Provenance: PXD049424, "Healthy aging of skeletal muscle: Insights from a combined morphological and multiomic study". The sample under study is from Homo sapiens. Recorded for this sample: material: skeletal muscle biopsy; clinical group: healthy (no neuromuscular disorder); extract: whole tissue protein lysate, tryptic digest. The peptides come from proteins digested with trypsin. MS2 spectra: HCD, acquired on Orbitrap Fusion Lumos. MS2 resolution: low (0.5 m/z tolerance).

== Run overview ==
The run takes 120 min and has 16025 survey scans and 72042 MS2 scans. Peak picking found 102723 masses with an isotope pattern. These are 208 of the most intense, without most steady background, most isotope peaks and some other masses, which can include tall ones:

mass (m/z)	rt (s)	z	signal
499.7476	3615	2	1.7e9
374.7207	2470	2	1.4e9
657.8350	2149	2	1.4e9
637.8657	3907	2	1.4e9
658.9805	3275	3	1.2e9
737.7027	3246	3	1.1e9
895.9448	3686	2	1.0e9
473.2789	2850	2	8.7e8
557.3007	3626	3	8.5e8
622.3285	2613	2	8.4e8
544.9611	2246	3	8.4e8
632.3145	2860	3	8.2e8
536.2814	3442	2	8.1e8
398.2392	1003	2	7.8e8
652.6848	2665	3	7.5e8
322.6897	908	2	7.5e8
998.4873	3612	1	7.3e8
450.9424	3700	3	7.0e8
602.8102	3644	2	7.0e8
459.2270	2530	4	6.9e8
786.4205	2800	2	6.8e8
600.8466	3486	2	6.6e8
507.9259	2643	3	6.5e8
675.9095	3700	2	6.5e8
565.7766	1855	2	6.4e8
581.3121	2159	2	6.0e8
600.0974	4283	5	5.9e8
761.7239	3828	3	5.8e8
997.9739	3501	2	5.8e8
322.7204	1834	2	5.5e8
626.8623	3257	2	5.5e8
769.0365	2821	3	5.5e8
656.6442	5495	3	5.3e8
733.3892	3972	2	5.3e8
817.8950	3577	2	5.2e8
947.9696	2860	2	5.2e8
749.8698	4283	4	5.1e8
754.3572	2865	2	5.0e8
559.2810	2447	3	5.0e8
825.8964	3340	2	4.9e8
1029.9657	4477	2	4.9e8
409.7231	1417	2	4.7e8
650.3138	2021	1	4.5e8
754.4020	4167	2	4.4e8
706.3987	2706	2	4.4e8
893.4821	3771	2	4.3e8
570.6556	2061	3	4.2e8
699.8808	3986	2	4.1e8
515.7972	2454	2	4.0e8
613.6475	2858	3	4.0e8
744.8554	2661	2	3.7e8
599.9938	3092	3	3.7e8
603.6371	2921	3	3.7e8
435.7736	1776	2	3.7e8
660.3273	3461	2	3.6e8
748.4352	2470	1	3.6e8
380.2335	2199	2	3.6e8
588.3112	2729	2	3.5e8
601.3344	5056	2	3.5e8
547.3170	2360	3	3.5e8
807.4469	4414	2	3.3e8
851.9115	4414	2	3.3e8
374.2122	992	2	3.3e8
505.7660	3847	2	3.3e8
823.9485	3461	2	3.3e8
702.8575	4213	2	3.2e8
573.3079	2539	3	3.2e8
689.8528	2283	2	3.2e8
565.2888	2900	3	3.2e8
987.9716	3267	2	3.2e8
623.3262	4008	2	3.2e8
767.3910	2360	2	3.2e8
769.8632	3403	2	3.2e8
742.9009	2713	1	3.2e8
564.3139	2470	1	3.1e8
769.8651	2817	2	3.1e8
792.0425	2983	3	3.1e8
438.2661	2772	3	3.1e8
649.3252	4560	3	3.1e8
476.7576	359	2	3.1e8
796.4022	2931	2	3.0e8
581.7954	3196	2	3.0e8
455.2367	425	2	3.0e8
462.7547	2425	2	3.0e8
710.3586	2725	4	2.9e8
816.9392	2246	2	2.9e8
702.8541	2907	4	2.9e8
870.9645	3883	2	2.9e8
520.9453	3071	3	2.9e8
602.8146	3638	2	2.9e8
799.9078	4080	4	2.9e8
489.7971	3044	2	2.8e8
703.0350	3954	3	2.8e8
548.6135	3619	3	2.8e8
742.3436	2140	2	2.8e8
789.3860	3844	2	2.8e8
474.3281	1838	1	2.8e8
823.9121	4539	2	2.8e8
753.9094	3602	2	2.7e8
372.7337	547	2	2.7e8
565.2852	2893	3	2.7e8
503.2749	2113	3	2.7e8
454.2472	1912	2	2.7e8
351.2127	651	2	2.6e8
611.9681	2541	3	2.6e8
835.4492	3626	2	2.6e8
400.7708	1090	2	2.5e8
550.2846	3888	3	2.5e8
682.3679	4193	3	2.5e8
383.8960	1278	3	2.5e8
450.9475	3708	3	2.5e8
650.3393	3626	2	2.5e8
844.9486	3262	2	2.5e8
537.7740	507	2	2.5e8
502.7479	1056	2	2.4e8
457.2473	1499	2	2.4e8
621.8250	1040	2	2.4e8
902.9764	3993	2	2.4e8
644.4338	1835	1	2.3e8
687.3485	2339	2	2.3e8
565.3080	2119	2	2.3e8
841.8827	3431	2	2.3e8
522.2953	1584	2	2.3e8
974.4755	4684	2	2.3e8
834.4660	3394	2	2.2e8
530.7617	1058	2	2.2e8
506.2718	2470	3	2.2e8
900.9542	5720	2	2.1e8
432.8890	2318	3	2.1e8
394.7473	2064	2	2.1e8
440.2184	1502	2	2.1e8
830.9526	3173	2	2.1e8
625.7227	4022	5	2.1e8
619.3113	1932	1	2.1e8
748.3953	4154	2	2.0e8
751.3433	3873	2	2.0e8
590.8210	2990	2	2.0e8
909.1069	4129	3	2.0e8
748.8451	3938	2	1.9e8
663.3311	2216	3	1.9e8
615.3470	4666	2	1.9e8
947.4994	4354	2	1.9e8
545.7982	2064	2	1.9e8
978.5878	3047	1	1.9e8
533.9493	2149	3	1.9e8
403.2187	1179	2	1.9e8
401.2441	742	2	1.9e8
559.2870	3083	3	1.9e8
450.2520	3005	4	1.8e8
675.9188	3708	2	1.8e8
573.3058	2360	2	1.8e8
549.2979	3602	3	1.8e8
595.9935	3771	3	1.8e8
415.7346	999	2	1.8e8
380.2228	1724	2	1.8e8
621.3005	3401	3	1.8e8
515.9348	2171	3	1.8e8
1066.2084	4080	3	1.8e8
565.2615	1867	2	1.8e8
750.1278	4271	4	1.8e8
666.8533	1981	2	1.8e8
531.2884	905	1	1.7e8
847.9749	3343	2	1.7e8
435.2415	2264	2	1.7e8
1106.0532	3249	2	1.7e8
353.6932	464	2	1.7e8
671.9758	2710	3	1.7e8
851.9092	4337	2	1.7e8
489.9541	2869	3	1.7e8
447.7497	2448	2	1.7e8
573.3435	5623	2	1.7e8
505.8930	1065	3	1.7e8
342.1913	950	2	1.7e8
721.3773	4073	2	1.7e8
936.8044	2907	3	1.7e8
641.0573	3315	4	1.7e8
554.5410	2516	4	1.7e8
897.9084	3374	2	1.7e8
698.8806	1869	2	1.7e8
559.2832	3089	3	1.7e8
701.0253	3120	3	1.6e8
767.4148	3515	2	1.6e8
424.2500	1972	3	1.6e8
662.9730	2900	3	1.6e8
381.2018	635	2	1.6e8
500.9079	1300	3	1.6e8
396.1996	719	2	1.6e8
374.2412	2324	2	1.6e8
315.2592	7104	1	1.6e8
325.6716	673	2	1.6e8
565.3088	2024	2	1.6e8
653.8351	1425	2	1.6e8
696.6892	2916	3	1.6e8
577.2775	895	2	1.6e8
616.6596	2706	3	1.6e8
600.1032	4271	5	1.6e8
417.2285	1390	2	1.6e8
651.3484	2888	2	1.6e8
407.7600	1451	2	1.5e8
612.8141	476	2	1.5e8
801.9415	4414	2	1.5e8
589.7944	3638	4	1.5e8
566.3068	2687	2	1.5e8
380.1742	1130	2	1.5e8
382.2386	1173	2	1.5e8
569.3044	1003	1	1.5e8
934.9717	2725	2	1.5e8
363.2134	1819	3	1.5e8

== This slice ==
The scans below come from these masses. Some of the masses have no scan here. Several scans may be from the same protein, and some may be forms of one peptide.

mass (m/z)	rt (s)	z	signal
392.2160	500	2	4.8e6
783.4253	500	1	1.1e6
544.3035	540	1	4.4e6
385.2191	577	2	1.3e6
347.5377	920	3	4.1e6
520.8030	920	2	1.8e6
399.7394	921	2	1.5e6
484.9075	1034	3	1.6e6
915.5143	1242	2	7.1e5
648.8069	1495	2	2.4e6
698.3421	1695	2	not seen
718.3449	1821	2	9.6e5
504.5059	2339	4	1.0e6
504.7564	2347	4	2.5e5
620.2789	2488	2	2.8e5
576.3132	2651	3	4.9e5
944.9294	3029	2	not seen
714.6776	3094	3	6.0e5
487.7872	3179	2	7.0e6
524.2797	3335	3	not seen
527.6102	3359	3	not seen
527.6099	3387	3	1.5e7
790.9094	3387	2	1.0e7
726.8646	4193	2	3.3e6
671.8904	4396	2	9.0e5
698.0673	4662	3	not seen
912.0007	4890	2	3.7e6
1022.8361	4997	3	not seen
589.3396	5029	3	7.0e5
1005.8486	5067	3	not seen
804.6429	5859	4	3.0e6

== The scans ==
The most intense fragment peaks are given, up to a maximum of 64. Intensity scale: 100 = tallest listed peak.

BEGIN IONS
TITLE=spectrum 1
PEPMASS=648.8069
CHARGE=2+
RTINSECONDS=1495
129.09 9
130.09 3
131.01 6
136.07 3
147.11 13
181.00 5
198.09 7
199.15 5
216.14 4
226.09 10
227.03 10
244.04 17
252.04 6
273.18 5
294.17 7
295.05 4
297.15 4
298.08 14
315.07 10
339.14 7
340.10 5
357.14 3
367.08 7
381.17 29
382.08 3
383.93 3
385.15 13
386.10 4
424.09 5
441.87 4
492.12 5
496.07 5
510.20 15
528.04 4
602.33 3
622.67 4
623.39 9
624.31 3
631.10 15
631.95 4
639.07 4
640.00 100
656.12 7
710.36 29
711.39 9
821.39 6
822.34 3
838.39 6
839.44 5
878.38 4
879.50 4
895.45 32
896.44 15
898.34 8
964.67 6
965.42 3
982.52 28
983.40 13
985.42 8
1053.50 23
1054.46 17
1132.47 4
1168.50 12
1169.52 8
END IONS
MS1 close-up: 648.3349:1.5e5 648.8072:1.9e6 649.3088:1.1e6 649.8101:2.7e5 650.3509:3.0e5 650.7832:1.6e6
Identified fragments:
- 640.00: parent-H2O++
- 895.45: y8
- 710.36: y6
- 381.17: y3
- 982.52: y9
- 1053.50: y10
- 244.04: b2
- 1054.46: y10 iso1
- 510.20: y4
- 896.44: y8 iso1
- 298.08: b3-NH3
- 983.40: y9 iso1
- 385.15: b4-NH3
- 147.11: y1
- 1168.50: y11
- 315.07: b3
- 226.09: b2-H2O
- 623.39: y5
- 711.39: y6 iso1
- 129.09: y1-H2O
- 898.34: b9-H2O
- 1169.52: y11 iso1
- 985.42: b10-H2O
- 294.17: y2
- 838.39: y7
- 821.39: y7-NH3
- 297.15: b3-H2O
- 878.38: y8-NH3
- 386.10: b4-NH3 iso1
- 216.14: a2
- 1132.47: b11-H2O
- 624.31: y5 iso1
- 965.42: y9-NH3
- 382.08: y3 iso1
- 822.34: y7-NH3 iso1
Best match: QDASGQSLESFK
Confidence: high
Source protein: Myosin-binding protein C, fast-type (MYBPC2, Q14324)

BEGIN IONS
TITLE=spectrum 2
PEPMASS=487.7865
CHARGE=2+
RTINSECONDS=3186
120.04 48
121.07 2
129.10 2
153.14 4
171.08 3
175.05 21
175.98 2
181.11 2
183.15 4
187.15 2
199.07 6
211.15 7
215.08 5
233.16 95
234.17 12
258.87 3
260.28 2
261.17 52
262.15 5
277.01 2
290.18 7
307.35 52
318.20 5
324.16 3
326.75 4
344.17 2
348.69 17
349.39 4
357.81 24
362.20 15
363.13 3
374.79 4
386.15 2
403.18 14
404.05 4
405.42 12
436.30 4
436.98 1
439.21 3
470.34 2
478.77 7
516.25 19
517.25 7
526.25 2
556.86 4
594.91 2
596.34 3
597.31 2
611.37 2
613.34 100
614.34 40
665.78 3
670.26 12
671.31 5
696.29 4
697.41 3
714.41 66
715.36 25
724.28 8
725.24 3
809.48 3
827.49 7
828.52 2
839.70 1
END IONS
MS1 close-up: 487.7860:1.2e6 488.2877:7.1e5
Identified fragments:
- 613.34: y5
- 233.16: a2
- 714.41: y6
- 261.17: b2
- 307.35: y5++
- 614.34: y5 iso1
- 715.36: y6 iso1
- 357.81: y6++
- 175.05: y1
- 516.25: y4
- 348.69: y6-H2O++
- 362.20: b3
- 403.18: y3
- 405.42: y7-H2O++
- 517.25: y4 iso1
- 290.18: y2
- 478.77: parent-H2O++
- 827.49: y7
- 404.05: y3 iso1
- 596.34: y5-NH3
- 809.48: y7-H2O
- 363.13: b3 iso1
- 386.15: y3-NH3
- 344.17: b3-H2O
- 828.52: y7 iso1
Best match: FLTPLIDR
Confidence: high
Source protein: Myosin-binding protein C, fast-type (MYBPC2, Q14324)

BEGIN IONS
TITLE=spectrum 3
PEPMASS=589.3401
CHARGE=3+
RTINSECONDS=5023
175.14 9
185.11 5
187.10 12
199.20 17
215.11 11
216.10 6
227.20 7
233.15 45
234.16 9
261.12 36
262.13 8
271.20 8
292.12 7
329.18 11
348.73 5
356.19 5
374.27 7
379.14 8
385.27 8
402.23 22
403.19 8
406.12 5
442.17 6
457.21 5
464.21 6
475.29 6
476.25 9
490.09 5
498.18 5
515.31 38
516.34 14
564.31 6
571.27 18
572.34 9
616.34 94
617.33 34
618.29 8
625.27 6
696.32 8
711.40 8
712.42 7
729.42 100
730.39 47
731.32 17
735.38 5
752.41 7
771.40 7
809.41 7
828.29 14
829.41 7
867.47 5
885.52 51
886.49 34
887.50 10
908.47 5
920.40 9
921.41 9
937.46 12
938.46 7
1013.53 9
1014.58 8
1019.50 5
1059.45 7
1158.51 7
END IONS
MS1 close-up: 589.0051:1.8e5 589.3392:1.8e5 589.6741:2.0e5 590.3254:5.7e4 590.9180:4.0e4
Identified fragments:
- 729.42: y6
- 616.34: y5
- 885.52: y8
- 730.39: y6 iso1
- 233.15: a2
- 515.31: y4
- 261.12: b2
- 617.33: y5 iso1
- 886.49: y8 iso1
- 402.23: y3
- 571.27: b5-H2O
- 516.34: y4 iso1
- 937.46: b8
- 920.40: b8-NH3
- 572.34: b5-H2O iso1
- 175.14: y1
- 1013.53: y9
- 696.32: y12++
- 403.19: y3 iso1
- 271.20: y2-NH3
- 385.27: y3-NH3
- 711.40: y6-H2O
- 752.41: b6
- 938.46: b8 iso1
- 809.41: y14++
- 374.27: b3
- 475.29: b4
- 867.47: y8-H2O
- 735.38: b6-NH3
- 1019.50: b9-NH3
- 356.19: b3-H2O
- 457.21: b4-H2O
Best match: FLITNYQGVLTLNIR selected as M+1
Confidence: high
Source protein: Myosin-binding protein C, fast-type (MYBPC2, Q14324)

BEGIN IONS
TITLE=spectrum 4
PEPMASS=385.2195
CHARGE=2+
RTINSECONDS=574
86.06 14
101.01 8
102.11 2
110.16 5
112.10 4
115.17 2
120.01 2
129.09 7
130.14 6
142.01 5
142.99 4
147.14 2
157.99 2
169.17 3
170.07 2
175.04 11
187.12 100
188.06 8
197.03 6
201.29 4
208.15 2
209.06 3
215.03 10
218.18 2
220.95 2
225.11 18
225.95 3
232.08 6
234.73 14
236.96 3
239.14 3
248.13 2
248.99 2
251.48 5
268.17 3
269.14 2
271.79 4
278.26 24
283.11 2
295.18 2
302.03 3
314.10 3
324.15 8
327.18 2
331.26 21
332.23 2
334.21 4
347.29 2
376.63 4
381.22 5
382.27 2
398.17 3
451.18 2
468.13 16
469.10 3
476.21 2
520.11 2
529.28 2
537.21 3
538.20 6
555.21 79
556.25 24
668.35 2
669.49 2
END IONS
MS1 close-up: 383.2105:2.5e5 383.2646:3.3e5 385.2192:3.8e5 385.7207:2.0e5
Identified fragments:
- 187.12: a2
- 555.21: y5
- 556.25: y5 iso1
- 278.26: y5++
- 331.26: y3
- 468.13: y4
- 234.73: y4++
- 86.06: imm L/I
- 175.04: y1
- 215.03: b2
- 232.08: y2
- 197.03: b2-H2O
- 537.21: y5-H2O
- 469.10: y4 iso1
- 314.10: y3-NH3
- 302.03: b3
- 451.18: y4-NH3
Best match: TISHVGR
Confidence: high
Source protein: Myosin-binding protein C, fast-type (MYBPC2, Q14324)

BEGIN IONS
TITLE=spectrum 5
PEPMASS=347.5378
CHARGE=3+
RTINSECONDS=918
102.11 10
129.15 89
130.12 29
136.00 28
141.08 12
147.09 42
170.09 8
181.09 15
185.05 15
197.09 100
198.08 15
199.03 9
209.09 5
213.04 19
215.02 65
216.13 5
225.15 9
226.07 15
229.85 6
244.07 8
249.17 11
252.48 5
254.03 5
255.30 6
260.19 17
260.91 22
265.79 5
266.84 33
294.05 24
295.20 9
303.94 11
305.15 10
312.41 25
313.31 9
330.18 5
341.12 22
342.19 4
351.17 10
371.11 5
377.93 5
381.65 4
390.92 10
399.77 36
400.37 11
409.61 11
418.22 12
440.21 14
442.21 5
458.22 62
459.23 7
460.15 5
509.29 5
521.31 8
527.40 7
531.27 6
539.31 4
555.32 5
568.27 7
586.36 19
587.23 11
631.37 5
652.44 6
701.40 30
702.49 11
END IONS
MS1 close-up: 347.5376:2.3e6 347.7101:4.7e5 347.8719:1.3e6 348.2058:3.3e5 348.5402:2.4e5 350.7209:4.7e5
Identified fragments:
- 129.15: y1-H2O
- 215.02: a2
- 458.22: y4
- 147.09: y1
- 399.77: y7++
- 266.84: y7+++
- 701.40: y6
- 341.12: b6++
- 586.36: y5
- 260.19: y2
- 181.09: y3++
- 702.49: y6 iso1
- 102.11: a1
- 351.17: y6++
- 225.15: b2-H2O
- 459.23: y4 iso1
- 229.85: y4++
Best match: ELPDKPTIK
Confidence: high
Source protein: Myosin-binding protein C, fast-type (MYBPC2, Q14324)

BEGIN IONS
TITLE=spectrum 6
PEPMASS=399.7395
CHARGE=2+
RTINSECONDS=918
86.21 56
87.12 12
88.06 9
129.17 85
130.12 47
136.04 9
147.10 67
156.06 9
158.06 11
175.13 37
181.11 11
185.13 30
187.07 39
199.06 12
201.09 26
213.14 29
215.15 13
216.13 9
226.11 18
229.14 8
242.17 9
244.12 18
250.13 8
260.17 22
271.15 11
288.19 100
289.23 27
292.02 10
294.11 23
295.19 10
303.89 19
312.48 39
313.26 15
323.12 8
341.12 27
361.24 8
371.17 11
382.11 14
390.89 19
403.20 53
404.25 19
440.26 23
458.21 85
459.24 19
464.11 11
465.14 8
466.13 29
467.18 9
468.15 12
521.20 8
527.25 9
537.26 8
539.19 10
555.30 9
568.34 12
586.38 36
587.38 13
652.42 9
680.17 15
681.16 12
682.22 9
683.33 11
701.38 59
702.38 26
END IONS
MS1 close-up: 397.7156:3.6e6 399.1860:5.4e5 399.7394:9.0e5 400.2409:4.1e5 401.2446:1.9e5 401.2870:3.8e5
Relative to scan 5, this peptide measures about 242.13 Da lighter. The two peak together, so the shorter may have broken off the longer in the ion source. Recurring here: that scan's y1, y2, y4, y5 and y6.
Identified fragments:
- 129.17: y1-H2O
- 458.21: y4
- 147.10: y1
- 701.38: y6
- 86.21: imm L/I
- 586.38: y5
- 185.13: a2
- 213.14: b2
- 341.12: b3
- 702.38: y6 iso1
- 440.26: y4-H2O
- 260.17: y2
- 390.89: parent-H2O++
- 459.24: y4 iso1
- 587.38: y5 iso1
- 568.34: y5-H2O
- 539.19: b5
- 242.17: y2-H2O
- 652.42: b6
- 361.24: y3
- 323.12: b3-H2O
- 521.20: b5-H2O
Best match: PDKPTIK
Confidence: high
Source protein: Myosin-binding protein C, fast-type (MYBPC2, Q14324)

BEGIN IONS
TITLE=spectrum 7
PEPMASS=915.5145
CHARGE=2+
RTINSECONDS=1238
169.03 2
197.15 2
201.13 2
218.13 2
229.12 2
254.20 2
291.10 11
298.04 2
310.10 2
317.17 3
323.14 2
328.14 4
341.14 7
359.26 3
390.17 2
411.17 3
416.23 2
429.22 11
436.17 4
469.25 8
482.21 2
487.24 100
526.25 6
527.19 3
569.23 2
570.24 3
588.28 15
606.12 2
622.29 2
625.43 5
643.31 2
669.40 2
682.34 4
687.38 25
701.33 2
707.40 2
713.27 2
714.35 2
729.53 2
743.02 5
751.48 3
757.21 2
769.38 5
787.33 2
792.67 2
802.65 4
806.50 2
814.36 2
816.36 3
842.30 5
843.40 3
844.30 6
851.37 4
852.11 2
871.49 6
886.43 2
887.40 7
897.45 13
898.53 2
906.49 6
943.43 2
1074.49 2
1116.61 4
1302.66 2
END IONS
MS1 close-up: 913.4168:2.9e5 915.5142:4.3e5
Identified fragments:
- 341.14: b3
- 842.30: b8
- 802.65: y16++
- 1116.61: y11
- 411.17: b4-NH3
- 843.40: b8 iso1
- 317.17: y3
- 1302.66: y13
- 886.43: y9
- 416.23: y4
- 201.13: y2-NH3
- 218.13: y2
- 943.43: b9
- 323.14: b3-H2O
Best match: KPDSVSVETGKDAVVVAK selected as M+1
Confidence: fairly high
Source protein: Myosin-binding protein C, fast-type (MYBPC2, Q14324)

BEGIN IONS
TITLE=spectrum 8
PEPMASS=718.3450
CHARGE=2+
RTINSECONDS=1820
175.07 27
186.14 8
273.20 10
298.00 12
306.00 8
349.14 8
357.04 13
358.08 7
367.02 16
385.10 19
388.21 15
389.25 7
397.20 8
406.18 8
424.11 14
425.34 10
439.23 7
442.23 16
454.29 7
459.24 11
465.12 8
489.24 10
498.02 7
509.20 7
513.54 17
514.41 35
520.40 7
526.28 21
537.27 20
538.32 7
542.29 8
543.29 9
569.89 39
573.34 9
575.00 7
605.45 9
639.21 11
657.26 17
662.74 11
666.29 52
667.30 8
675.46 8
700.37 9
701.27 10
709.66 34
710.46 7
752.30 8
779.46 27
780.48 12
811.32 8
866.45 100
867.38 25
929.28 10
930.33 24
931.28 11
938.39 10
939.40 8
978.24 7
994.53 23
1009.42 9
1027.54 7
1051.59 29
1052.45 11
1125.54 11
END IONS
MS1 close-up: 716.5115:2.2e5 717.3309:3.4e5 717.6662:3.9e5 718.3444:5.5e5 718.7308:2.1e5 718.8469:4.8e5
Identified fragments:
- 866.45: y7
- 666.29: y5
- 569.89: y10++
- 709.66: parent-H2O++
- 1051.59: y9
- 779.46: y6
- 175.07: y1
- 867.38: y7 iso1
- 994.53: y8
- 526.28: y9++
- 537.27: y4
- 385.10: b4
- 657.26: b7
- 367.02: b4-H2O
- 442.23: b5
- 424.11: b5-H2O
- 357.04: a4
- 780.48: y6 iso1
- 298.00: b3
- 639.21: b7-H2O
- 662.74: y12++
- 1052.45: y9 iso1
- 605.45: y11++
- 752.30: b8-H2O
- 667.30: y5 iso1
- 520.40: y4-NH3
- 498.02: y8++
- 538.32: y4 iso1
Best match: [Gln->pyro-Glu]-QDASGQSLESFKR
Confidence: high
Source protein: Myosin-binding protein C, fast-type (MYBPC2, Q14324)

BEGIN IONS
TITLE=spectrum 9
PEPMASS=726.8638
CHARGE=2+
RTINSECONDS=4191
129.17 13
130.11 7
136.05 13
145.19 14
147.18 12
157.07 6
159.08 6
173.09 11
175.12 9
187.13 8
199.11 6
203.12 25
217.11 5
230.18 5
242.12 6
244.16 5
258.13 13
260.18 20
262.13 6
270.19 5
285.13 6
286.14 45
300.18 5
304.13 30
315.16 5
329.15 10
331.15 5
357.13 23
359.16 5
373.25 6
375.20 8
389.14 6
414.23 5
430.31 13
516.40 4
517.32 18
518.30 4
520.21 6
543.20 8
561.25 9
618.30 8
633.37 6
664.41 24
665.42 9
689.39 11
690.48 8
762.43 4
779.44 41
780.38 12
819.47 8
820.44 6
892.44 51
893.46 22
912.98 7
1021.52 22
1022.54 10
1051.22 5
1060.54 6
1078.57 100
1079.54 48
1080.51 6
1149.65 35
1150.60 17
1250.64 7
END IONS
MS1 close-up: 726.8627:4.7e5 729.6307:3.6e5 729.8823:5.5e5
Identified fragments:
- 1078.57: y10
- 892.44: y8
- 1079.54: y10 iso1
- 286.14: b3-H2O
- 779.44: y7
- 1149.65: y11
- 304.13: b3
- 203.12: b2
- 664.41: y6
- 357.13: b4-H2O
- 893.46: y8 iso1
- 1021.52: y9
- 260.18: y2
- 517.32: y5
- 1150.60: y11 iso1
- 129.17: y1-H2O
- 430.31: y4
- 780.38: y7 iso1
- 147.18: y1
- 1022.54: y9 iso1
- 175.12: a2
- 665.42: y6 iso1
- 561.25: b6
- 543.20: b6-H2O
- 375.20: b4
- 1250.64: y12
- 1060.54: y10-H2O
- 373.25: y3
- 242.12: y2-H2O
- 414.23: b5-H2O
- 762.43: y7-NH3
- 518.30: y5 iso1
Best match: SDTAGELDFSGLLK
Confidence: high
Source protein: Myosin-binding protein C, fast-type (MYBPC2, Q14324)

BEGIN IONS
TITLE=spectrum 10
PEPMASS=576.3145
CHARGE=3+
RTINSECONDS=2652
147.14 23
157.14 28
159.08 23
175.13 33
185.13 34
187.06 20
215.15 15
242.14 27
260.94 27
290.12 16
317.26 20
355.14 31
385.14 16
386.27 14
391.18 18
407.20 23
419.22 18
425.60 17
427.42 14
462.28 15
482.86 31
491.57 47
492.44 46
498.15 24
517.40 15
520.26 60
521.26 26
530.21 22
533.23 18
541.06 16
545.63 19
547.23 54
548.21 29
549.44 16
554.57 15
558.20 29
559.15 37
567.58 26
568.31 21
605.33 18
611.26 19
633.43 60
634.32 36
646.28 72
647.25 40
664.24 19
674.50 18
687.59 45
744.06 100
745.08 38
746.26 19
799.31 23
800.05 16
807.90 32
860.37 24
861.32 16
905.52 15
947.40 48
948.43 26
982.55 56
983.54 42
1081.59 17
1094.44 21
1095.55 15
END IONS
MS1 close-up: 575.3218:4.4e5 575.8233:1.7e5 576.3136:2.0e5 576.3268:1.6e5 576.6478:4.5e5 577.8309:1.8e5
Identified fragments:
- 646.28: y5
- 520.26: b4
- 633.43: b5
- 982.55: b8
- 547.23: y4
- 947.40: y8
- 491.57: b8++
- 983.54: b8 iso1
- 647.25: y5 iso1
- 175.13: y1
- 482.86: b8-H2O++
- 260.94: b4++
- 948.43: y8 iso1
- 521.26: b4 iso1
- 860.37: y7
- 407.20: b3
- 530.21: y4-NH3
- 1094.44: y9
- 317.26: b5++
- 419.22: y3
- 1081.59: b9
- 861.32: y7 iso1
- 290.12: y2
- 1095.55: y9 iso1
Best match: RHILIFSDVVQEDR
Confidence: high
Source protein: Myosin-binding protein C, fast-type (MYBPC2, Q14324)

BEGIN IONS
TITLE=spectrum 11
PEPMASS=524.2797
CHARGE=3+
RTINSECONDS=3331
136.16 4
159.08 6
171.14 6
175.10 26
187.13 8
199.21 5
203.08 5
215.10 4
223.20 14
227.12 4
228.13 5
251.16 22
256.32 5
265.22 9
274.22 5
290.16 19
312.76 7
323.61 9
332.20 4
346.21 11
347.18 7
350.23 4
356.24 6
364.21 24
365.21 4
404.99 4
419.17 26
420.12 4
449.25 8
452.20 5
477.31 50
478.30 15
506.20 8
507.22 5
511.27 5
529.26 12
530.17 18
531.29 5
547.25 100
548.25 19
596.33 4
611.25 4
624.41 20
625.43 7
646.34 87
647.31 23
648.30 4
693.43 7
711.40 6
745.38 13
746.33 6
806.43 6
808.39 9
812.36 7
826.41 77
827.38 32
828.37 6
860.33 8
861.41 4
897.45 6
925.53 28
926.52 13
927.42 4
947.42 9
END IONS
Against scan 10, the neutral mass is about 156.10 Da lighter. The peaks in common include scan 10's y1, y2, y3, y4, y5, y7 and y8. Shifted by that mass: that scan's b3 to 251.16 (b2 here), b4 to 364.21 (b3 here), b5 to 477.31 (b4 here), b8 to 826.41 (b7 here), b9 to 925.53 (b8 here).
Identified fragments:
- 547.25: y4
- 646.34: y5
- 826.41: b7
- 477.31: b4
- 827.38: b7 iso1
- 925.53: b8
- 419.17: y3
- 175.10: y1
- 364.21: b3
- 647.31: y5 iso1
- 251.16: b2
- 624.41: b5
- 290.16: y2
- 548.25: y4 iso1
- 530.17: y4-NH3
- 478.30: b4 iso1
- 223.20: a2
- 926.52: b8 iso1
- 745.38: y6
- 529.26: y4-H2O
- 346.21: b3-H2O
- 947.42: y8
- 808.39: b7-H2O
- 323.61: y5++
- 860.33: y7
- 693.43: b6-H2O
- 625.43: b5 iso1
- 312.76: b5++
- 746.33: y6 iso1
- 711.40: b6
- 356.24: b6++
- 274.22: y4++
- 531.29: y4-NH3 iso1
- 420.12: y3 iso1
- 861.41: y7 iso1
- 365.21: b3 iso1
Best match: HILIFSDVVQEDR
Confidence: high
Source protein: Myosin-binding protein C, fast-type (MYBPC2, Q14324)

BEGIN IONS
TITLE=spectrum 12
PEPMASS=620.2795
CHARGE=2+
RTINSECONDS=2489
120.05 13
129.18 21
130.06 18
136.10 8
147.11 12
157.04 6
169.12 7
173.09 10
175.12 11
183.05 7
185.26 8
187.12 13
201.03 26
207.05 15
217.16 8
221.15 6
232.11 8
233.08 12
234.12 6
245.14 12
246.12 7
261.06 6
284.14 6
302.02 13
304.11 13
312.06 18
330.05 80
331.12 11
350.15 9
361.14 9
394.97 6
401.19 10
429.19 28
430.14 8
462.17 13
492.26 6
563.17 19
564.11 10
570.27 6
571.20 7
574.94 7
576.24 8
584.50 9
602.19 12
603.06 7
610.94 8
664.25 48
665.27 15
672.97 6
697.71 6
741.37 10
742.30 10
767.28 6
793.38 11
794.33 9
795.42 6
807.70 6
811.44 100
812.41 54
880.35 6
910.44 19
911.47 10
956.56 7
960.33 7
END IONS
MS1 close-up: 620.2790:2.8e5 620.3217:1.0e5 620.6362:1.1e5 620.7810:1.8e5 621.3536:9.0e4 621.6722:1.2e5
Identified fragments:
- 811.44: y7
- 330.05: b3
- 812.41: y7 iso1
- 664.25: y6
- 429.19: b4
- 201.03: b2
- 563.17: y5
- 910.44: y8
- 312.06: b3-H2O
- 665.27: y6 iso1
- 120.05: imm F
- 462.17: y4
- 302.02: a3
- 793.38: y7-H2O
- 175.12: y1
- 173.09: a2
- 401.19: a4
- 564.11: y5 iso1
- 911.47: y8 iso1
- 361.14: y3
- 430.14: b4 iso1
- 232.11: y2
- 576.24: b5
- 183.05: b2-H2O
- 157.04: y1-H2O
Best match: [Formyl]-GDEVFTTTEGR
Confidence: medium
Source protein: Myosin-binding protein C, fast-type (MYBPC2, Q14324), if the peptide is right

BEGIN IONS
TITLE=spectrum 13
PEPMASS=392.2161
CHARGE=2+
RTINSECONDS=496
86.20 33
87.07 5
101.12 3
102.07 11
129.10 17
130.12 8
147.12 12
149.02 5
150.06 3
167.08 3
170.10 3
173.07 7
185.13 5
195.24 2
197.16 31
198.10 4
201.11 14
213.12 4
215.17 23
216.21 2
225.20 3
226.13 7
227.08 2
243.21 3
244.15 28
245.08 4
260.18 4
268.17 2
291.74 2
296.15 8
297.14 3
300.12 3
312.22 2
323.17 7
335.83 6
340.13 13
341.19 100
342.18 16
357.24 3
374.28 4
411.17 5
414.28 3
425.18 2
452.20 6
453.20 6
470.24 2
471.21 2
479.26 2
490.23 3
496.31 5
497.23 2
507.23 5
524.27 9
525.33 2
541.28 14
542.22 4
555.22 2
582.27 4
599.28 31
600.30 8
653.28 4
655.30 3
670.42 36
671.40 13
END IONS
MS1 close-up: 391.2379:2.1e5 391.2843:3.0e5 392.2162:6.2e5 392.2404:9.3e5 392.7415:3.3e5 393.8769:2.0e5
Identified fragments:
- 341.19: y3
- 86.20: imm L/I
- 244.15: y2
- 215.17: a2
- 129.10: y1-H2O
- 541.28: y5
- 147.12: y1
- 102.07: a1
- 524.27: y5-NH3
- 296.15: b3-H2O
- 323.17: y3-H2O
- 452.20: y4-H2O
- 542.22: y5 iso1
- 225.20: b2-H2O
- 243.21: b2
- 470.24: y4
- 525.33: y5-NH3 iso1
- 425.18: b4-H2O
Best match: EIAEPPK
Confidence: high
Source protein: Myosin-binding protein C, fast-type (MYBPC2, Q14324)

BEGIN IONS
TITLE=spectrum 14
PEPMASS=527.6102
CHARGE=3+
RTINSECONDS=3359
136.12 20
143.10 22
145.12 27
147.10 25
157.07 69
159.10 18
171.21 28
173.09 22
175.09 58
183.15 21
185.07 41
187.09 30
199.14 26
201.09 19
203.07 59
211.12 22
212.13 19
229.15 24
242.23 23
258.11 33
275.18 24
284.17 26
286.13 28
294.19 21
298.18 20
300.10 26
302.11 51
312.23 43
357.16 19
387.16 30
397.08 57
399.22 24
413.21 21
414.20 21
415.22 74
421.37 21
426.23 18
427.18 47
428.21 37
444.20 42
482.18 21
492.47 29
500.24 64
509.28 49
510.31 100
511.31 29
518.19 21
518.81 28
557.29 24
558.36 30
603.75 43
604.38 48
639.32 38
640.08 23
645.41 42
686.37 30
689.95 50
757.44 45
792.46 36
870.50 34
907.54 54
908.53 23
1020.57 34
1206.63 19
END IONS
Against scan 9, the neutral mass is about 128.10 Da heavier. Shared peaks include that scan's b2 and y1. Shifted by that mass: that scan's y4 to 558.36 (y5 here), y5 to 645.41 (y6 here), y6 to 792.46 (y7 here), y7 to 907.54 (y8 here), y8 to 1020.57 (y9 here).
Identified fragments:
- 203.07: b2
- 175.09: a2
- 397.08: y7++
- 907.54: y8
- 689.95: y13++
- 603.75: y11++
- 645.41: y6
- 185.07: b2-H2O
- 639.32: y12++
- 792.46: y7
- 1020.57: y9
- 558.36: y5
- 286.13: b3-H2O
- 147.10: y1
- 275.18: y2
- 908.53: y8 iso1
- 357.16: b4-H2O
- 1206.63: y11
Best match: SDTAGELDFSGLLKK
Confidence: high
Source protein: Myosin-binding protein C, fast-type (MYBPC2, Q14324)

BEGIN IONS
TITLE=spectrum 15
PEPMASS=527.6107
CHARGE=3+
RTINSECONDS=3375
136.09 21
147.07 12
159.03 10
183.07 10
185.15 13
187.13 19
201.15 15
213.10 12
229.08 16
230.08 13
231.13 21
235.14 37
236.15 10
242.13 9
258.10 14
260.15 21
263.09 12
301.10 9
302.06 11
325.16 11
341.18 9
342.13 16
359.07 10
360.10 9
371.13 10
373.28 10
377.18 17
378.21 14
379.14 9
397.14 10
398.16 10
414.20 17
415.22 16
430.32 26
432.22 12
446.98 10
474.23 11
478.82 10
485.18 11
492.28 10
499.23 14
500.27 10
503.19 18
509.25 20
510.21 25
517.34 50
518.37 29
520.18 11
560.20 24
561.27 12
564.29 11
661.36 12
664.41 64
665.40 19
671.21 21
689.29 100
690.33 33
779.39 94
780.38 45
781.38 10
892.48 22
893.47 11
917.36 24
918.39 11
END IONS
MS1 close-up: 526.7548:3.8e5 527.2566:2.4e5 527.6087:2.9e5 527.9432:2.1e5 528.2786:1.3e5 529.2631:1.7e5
Against scan 9, the neutral mass is about 128.10 Da heavier. The peaks in common include that scan's y1, y2, y3, y4, y5, y6, y7 and y8. Moved by the same mass: scan 9's b3 to 432.22 (b4 here), b4 to 503.19 (b5 here), b6 to 689.29 (b7 here).
Identified fragments:
- 689.29: b7
- 779.39: y7
- 664.41: y6
- 517.34: y5
- 780.38: y7 iso1
- 690.33: b7 iso1
- 430.32: y4
- 917.36: b9
- 560.20: b6
- 892.48: y8
- 260.15: y2
- 665.40: y6 iso1
- 187.13: y3++
- 503.19: b5
- 414.20: b4-H2O
- 147.07: y1
- 661.36: b13++
- 432.22: b4
- 561.27: b6 iso1
- 485.18: b5-H2O
- 918.39: b9 iso1
- 893.47: y8 iso1
- 373.28: y3
- 446.98: y8++
- 242.13: y2-H2O
Best match: KSDTAGELDFSGLLK
Confidence: high
Source protein: Myosin-binding protein C, fast-type (MYBPC2, Q14324)

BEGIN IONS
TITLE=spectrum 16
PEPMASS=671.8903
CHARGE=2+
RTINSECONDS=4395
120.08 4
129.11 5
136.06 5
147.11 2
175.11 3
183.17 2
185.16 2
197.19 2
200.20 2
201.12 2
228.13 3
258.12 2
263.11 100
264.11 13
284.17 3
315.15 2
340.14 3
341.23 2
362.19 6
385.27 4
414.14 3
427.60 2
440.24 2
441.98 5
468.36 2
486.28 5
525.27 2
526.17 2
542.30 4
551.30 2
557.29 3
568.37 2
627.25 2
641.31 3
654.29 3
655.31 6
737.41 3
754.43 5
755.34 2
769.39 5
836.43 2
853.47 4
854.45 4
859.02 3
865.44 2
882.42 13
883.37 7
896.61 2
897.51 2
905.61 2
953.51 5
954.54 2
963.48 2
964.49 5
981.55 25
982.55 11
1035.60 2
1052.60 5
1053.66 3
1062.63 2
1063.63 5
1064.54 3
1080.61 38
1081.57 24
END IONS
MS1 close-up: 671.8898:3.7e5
Identified fragments:
- 263.11: y2
- 1080.61: b10
- 981.55: b9
- 1081.57: b10 iso1
- 882.42: b8
- 982.55: b9 iso1
- 883.37: b8 iso1
- 655.31: b6
- 362.19: y3
- 1063.63: b10-NH3
- 953.51: a9
- 769.39: b7
- 1052.60: a10
- 964.49: b9-NH3
- 120.08: imm F
- 542.30: b5
- 1064.54: b10-NH3 iso1
- 414.14: b4
- 228.13: b2
- 865.44: b8-NH3
- 200.20: a2
- 1062.63: b10-H2O
- 963.48: b9-H2O
- 525.27: b5-NH3
Best match: KVGEQLNLVVPF
Confidence: high
Source protein: Myosin-binding protein C, fast-type (MYBPC2, Q14324)

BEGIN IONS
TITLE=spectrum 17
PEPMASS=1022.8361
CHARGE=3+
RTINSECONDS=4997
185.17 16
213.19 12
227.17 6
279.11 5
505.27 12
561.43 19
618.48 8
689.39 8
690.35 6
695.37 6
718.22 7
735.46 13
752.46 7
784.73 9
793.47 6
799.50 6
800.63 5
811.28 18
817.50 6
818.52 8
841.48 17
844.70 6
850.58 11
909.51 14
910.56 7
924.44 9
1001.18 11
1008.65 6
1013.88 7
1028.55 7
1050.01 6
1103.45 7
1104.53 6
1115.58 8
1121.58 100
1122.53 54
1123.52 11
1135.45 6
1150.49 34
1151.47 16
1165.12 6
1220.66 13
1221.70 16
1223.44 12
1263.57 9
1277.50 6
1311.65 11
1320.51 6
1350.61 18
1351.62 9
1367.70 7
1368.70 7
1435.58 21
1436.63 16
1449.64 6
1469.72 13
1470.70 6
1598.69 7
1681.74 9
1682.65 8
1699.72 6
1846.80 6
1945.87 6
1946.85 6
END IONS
Identified fragments:
- 1121.58: y11
- 1122.53: y11 iso1
- 1435.58: b13
- 561.43: y11++
- 1350.61: y13-NH3
- 841.48: b15-H2O++
- 185.17: a2
- 1436.63: b13 iso1
- 909.51: y9
- 1220.66: y12
- 213.19: b2
- 505.27: y5
- 850.58: b15++
- 1351.62: y13-NH3 iso1
- 1263.57: b11
- 1681.74: b15-H2O
- 689.39: y7
- 1682.65: b15-H2O iso1
- 618.48: y6
- 1367.70: y13
- 1598.69: b14
- 910.56: y9 iso1
- 1368.70: y13 iso1
- 1846.80: b16
- 1699.72: b15
- 1320.51: b12
- 1946.85: b17 iso1
- 1945.87: b17
- 793.47: b7-H2O
Best match: LVIDDVRPED[Dehydrated]EGDYTFVPDGYALSLSAK
Confidence: very low
Competing matches: LVID[Dehydrated]DVRPEDEGDYTFVPDGYALSLSAK [very low]; LVIDD[Dehydrated]VRPEDEGDYTFVPDGYALSLSAK [very low]; LVIDDVRPEDE[Dehydrated]GDYTFVPDGYALSLSAK [very low]
The peaks do not settle the modification site.
Source protein: Myosin-binding protein C, fast-type (MYBPC2, Q14324), if the peptide is right

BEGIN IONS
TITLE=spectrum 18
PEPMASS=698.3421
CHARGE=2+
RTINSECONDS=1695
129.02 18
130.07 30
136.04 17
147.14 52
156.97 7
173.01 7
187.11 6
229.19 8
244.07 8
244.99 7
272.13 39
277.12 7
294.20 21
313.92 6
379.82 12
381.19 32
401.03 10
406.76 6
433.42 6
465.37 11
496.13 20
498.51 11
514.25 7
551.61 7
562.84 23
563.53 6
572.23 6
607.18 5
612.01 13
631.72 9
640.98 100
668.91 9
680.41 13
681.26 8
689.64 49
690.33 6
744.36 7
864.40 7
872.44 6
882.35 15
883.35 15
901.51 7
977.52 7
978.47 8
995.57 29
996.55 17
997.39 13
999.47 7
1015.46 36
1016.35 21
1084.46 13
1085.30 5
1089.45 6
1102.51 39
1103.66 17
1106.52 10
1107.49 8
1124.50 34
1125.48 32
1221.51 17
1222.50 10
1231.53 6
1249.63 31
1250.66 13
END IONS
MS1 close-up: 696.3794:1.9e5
Identified fragments:
- 640.98: y11++
- 147.14: y1
- 689.64: parent-H2O++
- 1102.51: b10
- 272.13: b3
- 1015.46: b9
- 1124.50: y9
- 381.19: y3
- 1249.63: b11
- 130.07: y1-NH3
- 995.57: y8
- 562.84: y9++
- 1016.35: b9 iso1
- 294.20: y2
- 496.13: y4 or b5-H2O
- 129.02: y1-H2O
- 996.55: y8 iso1
- 1103.66: b10 iso1
- 882.35: y7
- 1250.66: b11 iso1
- 1084.46: b10-H2O
- 498.51: y8++
- 1106.52: y9-H2O
- 401.03: b4
- 244.07: a3
- 1107.49: y9-H2O iso1
- 978.47: y8-NH3
- 977.52: y8-H2O
- 173.01: b2
- 277.12: y2-NH3
- 864.40: y7-H2O
- 514.25: b5
- 872.44: a8
- 1231.53: b11-H2O
- 1085.30: b10-H2O iso1
- 607.18: y5-H2O
Best match: DGVELTREDSFK
Confidence: high
Source protein: Myosin-binding protein C, fast-type (MYBPC2, Q14324)

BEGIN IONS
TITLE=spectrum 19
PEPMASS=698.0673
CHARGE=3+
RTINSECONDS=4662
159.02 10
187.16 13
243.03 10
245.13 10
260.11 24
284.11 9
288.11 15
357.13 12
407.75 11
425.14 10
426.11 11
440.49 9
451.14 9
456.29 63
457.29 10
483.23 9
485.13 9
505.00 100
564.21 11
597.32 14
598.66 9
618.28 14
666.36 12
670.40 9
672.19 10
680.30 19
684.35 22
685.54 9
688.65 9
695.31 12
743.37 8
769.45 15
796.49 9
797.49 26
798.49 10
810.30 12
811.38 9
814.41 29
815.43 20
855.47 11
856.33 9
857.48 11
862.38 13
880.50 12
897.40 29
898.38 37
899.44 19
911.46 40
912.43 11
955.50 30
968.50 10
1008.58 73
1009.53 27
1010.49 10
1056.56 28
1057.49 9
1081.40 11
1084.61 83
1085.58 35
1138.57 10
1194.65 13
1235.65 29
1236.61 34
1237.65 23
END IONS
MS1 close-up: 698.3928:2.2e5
Identified fragments:
- 505.00: y9++
- 1084.61: b10
- 1008.58: y9
- 456.29: y8++
- 911.46: y8
- 898.38: b8
- 1085.58: b10 iso1
- 955.50: b9
- 814.41: y7
- 1009.53: y9 iso1
- 260.11: y2
- 684.35: b6
- 899.44: b8 iso1
- 769.45: a7
- 618.28: y5
- 597.32: b5
- 1194.65: y11
- 666.36: b6-H2O
- 880.50: b8-H2O
- 855.47: y16++
- 407.75: y7++
- 912.43: y8 iso1
- 159.02: imm W
- 685.54: b6 iso1
- 688.65: b13++
Best match: LRLDVSITGEPPPVATWLK
Confidence: high
Source protein: Myosin-binding protein C, fast-type (MYBPC2, Q14324)

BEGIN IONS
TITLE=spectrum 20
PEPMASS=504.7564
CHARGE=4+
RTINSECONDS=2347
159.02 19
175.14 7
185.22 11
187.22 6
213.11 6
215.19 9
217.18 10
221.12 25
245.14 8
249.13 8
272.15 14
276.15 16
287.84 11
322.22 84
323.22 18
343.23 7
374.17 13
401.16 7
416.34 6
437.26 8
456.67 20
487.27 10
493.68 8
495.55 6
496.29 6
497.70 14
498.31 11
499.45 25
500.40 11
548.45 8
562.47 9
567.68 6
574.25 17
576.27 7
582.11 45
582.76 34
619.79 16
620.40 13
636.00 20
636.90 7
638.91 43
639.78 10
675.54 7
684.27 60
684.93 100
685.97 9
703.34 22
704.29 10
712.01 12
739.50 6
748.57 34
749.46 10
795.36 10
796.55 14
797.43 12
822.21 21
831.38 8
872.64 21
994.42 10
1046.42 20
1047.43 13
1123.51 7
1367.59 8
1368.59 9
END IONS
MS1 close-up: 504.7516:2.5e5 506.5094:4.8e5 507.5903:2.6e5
Identified fragments:
- 322.22: y2
- 684.27: y10++
- 582.11: y13+++
- 638.91: y15+++
- 748.57: y11++
- 499.45: y11+++
- 703.34: y5
- 872.64: y13++
- 822.21: y12++
- 456.67: y10+++
- 636.00: y9++
- 159.02: b2
- 574.25: y4
- 619.79: y14+++
- 272.15: b3
- 497.70: y7++
- 620.40: a6
- 287.84: y4++
- 994.42: y7
- 704.29: y5 iso1
- 562.47: y8++
- 437.26: y3
- 548.45: y12+++
- 831.38: y6
- 1367.59: y10
- 175.14: y1
- 675.54: y10-H2O++
- 1123.51: y8
- 187.22: b4++
- 739.50: y11-H2O++
- 416.34: y6++
Best match: TGITFKPFEYKEHDFR selected as M+1
Confidence: high
Source protein: Myosin-binding protein C, fast-type (MYBPC2, Q14324)

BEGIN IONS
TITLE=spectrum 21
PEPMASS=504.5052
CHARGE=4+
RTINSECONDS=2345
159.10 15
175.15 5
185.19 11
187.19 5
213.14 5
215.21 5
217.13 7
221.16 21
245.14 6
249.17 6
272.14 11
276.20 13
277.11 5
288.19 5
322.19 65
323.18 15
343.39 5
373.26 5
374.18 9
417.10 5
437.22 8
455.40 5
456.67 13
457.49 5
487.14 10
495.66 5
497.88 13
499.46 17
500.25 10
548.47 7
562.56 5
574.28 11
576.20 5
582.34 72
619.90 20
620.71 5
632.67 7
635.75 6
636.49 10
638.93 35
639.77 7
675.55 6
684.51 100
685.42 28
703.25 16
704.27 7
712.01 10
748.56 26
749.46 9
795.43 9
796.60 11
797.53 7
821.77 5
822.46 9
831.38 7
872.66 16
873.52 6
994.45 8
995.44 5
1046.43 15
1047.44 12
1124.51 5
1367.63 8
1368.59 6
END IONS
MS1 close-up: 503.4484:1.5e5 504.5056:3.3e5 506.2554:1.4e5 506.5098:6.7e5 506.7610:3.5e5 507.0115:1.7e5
Identified fragments:
- 684.51: y10++
- 582.34: y13+++
- 322.19: y2
- 638.93: y15+++
- 748.56: y11++
- 619.90: y14+++
- 499.46: y11+++
- 872.66: y13++
- 703.25: y5
- 159.10: b2
- 456.67: y10+++
- 497.88: y7++
- 272.14: b3
- 574.28: y4
- 1367.63: y10
- 994.45: y7
- 437.22: y3
- 831.38: y6
- 704.27: y5 iso1
- 635.75: y9++
- 1368.59: y10 iso1
- 562.56: y8++
- 821.77: y12++
- 995.44: y7 iso1
- 175.15: y1
- 373.26: b4
Best match: TGITFKPFEYKEHDFR
Confidence: high
Source protein: Myosin-binding protein C, fast-type (MYBPC2, Q14324)

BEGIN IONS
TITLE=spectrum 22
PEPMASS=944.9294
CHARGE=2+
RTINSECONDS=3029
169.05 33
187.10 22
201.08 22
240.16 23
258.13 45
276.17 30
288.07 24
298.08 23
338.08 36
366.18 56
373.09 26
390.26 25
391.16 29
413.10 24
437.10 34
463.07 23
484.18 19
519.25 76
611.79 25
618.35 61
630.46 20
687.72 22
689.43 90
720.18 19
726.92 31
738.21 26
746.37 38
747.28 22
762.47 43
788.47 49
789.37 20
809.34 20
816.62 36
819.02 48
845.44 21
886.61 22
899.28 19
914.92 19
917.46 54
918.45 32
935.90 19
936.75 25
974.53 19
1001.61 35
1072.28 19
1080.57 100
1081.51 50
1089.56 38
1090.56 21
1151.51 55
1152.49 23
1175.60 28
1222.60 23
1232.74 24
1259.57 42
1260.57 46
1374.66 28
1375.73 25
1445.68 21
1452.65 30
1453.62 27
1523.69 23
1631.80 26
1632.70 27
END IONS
Identified fragments:
- 1080.57: y9
- 689.43: y6
- 519.25: y4
- 618.35: y5
- 366.18: b3
- 1151.51: y10
- 917.46: y8
- 1081.51: y9 iso1
- 788.47: y7
- 819.02: y15++
- 258.13: y2-H2O
- 762.47: y14++
- 338.08: a3
- 437.10: b4
- 918.45: y8 iso1
- 726.92: y13++
- 276.17: y2
- 1452.65: y13
- 391.16: y3
- 1453.62: y13 iso1
- 738.21: b7
- 373.09: y3-H2O
- 611.79: y11++
- 1222.60: y11
- 1152.49: y10 iso1
- 1523.69: y14
- 809.34: b8
- 789.37: y7 iso1
- 720.18: b7-H2O
- 935.90: parent-H2O++
Best match: C[Trioxidation]TLADDAAYEVAVKDEK
Confidence: medium
Source protein: Myosin-binding protein C, fast-type (MYBPC2, Q14324), if the peptide is right

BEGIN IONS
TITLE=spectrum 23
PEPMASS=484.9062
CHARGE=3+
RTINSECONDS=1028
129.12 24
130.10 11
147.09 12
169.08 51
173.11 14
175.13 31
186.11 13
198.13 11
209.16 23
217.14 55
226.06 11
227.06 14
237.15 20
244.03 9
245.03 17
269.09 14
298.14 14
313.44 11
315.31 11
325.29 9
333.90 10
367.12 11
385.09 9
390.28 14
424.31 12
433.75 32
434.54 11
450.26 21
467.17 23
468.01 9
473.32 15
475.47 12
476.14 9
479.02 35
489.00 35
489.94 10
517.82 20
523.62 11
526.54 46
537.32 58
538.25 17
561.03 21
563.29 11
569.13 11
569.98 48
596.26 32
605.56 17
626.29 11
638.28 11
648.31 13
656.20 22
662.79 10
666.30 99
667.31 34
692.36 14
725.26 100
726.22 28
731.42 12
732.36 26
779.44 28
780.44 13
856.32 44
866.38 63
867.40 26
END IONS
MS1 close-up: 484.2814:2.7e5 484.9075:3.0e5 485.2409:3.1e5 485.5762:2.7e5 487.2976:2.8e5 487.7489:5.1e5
Against scan 8, the neutral mass is about 17.02 Da heavier. Shared peaks include that scan's y4, y5, y6, y7, y9++, y10++, y11++ and y12++.
Identified fragments:
- 666.30: y5
- 866.38: y7
- 537.32: y4
- 569.98: y10++
- 526.54: y9++
- 479.02: parent-H2O+++
- 667.31: y5 iso1
- 433.75: y7++
- 175.13: y1
- 779.44: y6
- 867.40: y7 iso1
- 656.20: b7-H2O
- 450.26: y3
- 605.56: y11++
- 538.25: y4 iso1
- 390.28: y6++
- 227.06: b2-NH3
- 298.14: b3-NH3
- 780.44: y6 iso1
- 648.31: y5-H2O
- 226.06: b2-H2O
- 662.79: y12++
- 333.90: y5++
- 385.09: b4-NH3 or b8-H2O++
- 244.03: b2
Best match: QDASGQSLESFKR
Confidence: high
Source protein: Myosin-binding protein C, fast-type (MYBPC2, Q14324)

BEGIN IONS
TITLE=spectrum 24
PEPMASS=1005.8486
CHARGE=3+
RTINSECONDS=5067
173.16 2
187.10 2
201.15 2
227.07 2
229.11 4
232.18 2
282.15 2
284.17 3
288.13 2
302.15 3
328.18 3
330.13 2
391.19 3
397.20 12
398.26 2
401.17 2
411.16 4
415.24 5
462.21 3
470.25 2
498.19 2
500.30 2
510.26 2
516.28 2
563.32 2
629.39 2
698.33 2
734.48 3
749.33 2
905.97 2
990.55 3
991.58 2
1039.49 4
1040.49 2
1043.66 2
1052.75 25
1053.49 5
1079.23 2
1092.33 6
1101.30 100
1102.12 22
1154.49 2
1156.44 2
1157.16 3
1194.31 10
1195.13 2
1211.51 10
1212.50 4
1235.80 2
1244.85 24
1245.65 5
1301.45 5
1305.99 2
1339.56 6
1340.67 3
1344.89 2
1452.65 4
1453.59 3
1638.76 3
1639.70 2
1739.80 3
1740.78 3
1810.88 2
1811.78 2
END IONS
Identified fragments:
- 1101.30: y20++
- 1052.75: y19++
- 1244.85: y23++
- 397.20: b4-H2O
- 1194.31: y22++
- 1211.51: y11
- 1339.56: y12
- 1053.49: b20++
- 1301.45: y24++
- 415.24: b4
- 229.11: b2
- 1212.50: y11 iso1
- 1452.65: y13
- 1039.49: y9
- 462.21: y4
- 1739.80: y15
- 1340.67: y12 iso1
- 1453.59: y13 iso1
- 1740.78: y15 iso1
- 1638.76: y14
- 328.18: b3
- 734.48: y20+++
- 510.26: b5-H2O
- 1344.89: y25++
- 1810.88: y16
- 905.97: y16++
- 1043.66: y19-H2O++
- 1639.70: y14 iso1
- 1040.49: y9 iso1
- 398.26: b4-H2O iso1
- 1811.78: y16 iso1
- 1154.49: y10
Best match: LDVSITGEPPPVATWLKGDEVFTTTEGR
Confidence: high
Source protein: Myosin-binding protein C, fast-type (MYBPC2, Q14324)

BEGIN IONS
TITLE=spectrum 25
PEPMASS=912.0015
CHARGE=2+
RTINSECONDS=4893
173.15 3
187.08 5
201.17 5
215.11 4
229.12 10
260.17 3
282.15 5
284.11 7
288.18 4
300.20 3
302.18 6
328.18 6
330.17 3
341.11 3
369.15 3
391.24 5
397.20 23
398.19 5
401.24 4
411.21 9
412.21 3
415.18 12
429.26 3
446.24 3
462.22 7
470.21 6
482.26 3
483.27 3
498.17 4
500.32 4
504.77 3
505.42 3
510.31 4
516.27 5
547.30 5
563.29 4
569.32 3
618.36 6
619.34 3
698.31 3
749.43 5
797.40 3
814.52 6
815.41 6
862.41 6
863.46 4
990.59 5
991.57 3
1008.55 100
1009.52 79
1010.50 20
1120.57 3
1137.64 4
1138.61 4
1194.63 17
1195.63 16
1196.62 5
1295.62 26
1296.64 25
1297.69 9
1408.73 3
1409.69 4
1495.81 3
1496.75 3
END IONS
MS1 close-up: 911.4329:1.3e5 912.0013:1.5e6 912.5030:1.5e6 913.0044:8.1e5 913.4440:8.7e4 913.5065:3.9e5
Compared with scan 19, the neutral mass is about 269.19 Da lighter. Recurring here: scan 19's y2, y5, y7, y9, y9++ and y11. Moved by the same mass: scan 19's b5 to 328.18 (b3 here), b6 to 415.18 (b4 here), b10 to 815.41 (b8 here).
Identified fragments:
- 1008.55: y9
- 1295.62: y12
- 1296.64: y12 iso1
- 397.20: b4-H2O
- 1194.63: y11
- 1195.63: y11 iso1
- 415.18: b4
- 229.12: b2
- 814.52: y7
- 815.41: b8
- 328.18: b3
- 618.36: y5
- 547.30: y4
- 990.59: y9-H2O
- 201.17: a2
- 500.32: a5
- 1137.64: y10
- 510.31: b5-H2O
- 429.26: y3-NH3
- 504.77: y9++
- 300.20: a3
- 446.24: y3
- 260.17: y2
- 1408.73: y13
- 569.32: y10++
- 619.34: y5 iso1
- 1120.57: y10-NH3
- 1495.81: y14
Best match: LDVSITGEPPPVATWLK
Confidence: high
Source protein: Myosin-binding protein C, fast-type (MYBPC2, Q14324)

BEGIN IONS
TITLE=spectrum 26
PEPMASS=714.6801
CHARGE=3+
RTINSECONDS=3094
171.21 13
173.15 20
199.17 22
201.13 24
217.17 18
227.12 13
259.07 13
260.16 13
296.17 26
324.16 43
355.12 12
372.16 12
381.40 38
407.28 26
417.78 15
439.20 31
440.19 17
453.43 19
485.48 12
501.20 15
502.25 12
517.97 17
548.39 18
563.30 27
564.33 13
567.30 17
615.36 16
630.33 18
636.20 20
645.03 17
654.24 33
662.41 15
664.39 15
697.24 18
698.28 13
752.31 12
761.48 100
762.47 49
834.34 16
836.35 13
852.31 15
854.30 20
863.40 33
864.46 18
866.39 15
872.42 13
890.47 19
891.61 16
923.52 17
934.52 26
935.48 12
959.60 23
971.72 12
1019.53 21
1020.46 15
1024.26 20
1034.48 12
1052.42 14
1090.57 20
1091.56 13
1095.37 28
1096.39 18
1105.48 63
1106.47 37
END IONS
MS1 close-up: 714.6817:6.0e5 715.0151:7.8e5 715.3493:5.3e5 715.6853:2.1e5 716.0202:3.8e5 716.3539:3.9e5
Identified fragments:
- 761.48: y7
- 1105.48: b11-H2O
- 762.47: y7 iso1
- 381.40: y7++
- 1106.47: b11-H2O iso1
- 563.30: y5
- 407.28: y3
- 201.13: b2
- 1019.53: y9
- 1090.57: y10
- 173.15: a2
- 854.30: b8
- 890.47: y8
- 645.03: y12++
- 664.39: y6
- 1020.46: y9 iso1
- 1052.42: b10
- 1091.56: y10 iso1
- 836.35: b8-H2O
- 260.16: y2
- 564.33: y5 iso1
- 752.31: y14++
- 971.72: y18++
- 1034.48: b10-H2O
Best match: EAPPEDQSPTAEEPTGVFLK
Confidence: high
Source protein: Myosin-binding protein C, fast-type (MYBPC2, Q14324)

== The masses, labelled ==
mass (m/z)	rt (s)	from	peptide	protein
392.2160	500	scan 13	EIAEPPK	MYBPC2
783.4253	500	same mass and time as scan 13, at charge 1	EIAEPPK	MYBPC2
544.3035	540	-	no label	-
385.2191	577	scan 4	TISHVGR	MYBPC2
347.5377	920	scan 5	ELPDKPTIK	MYBPC2
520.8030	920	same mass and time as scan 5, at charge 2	ELPDKPTIK	MYBPC2
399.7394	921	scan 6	PDKPTIK	MYBPC2
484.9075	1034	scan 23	QDASGQSLESFKR	MYBPC2
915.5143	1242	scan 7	KPDSVSVETGKDAVVVAK selected as M+1	MYBPC2
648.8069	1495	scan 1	QDASGQSLESFK	MYBPC2
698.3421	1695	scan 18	DGVELTREDSFK	MYBPC2
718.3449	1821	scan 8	[Gln->pyro-Glu]-QDASGQSLESFKR	MYBPC2
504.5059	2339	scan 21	TGITFKPFEYKEHDFR	MYBPC2
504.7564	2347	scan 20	TGITFKPFEYKEHDFR selected as M+1	MYBPC2
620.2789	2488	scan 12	[Formyl]-GDEVFTTTEGR (uncertain)	MYBPC2, if the peptide is right
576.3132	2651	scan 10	RHILIFSDVVQEDR	MYBPC2
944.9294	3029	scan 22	C[Trioxidation]TLADDAAYEVAVKDEK (uncertain)	MYBPC2, if the peptide is right
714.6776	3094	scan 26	EAPPEDQSPTAEEPTGVFLK	MYBPC2
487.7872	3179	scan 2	FLTPLIDR	MYBPC2
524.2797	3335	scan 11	HILIFSDVVQEDR	MYBPC2
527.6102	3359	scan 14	SDTAGELDFSGLLKK	MYBPC2
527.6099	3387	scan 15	KSDTAGELDFSGLLK	MYBPC2
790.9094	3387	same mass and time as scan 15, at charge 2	KSDTAGELDFSGLLK	MYBPC2
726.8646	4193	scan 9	SDTAGELDFSGLLK	MYBPC2
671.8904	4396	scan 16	KVGEQLNLVVPF	MYBPC2
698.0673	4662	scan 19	LRLDVSITGEPPPVATWLK	MYBPC2
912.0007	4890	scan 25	LDVSITGEPPPVATWLK	MYBPC2
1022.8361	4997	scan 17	LVIDDVRPED[Dehydrated]EGDYTFVPDGYALSLSAK (only a guess)	MYBPC2, if the peptide is right
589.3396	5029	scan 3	FLITNYQGVLTLNIR selected as M+1	MYBPC2
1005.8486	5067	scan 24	LDVSITGEPPPVATWLKGDEVFTTTEGR	MYBPC2
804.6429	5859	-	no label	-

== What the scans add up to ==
- Scans 1, 2, 3, 4, 5, 6, 7, 8, 9, 10, 11, 13, 14, 15, 16, 18, 19, 20, 21, 23, 24, 25 and 26: 21 peptides of Myosin-binding protein C, fast-type (MYBPC2, Q14324). These scans cover residues 37-74, 79-87, 158-170, 175-190, 381-392, 403-416, 485-491, 562-591, 833-839, 853-864, 1030-1045, 1050-1057 and 1094-1108 of its 1141 residues. Scans 12, 17 and 22 may belong here too.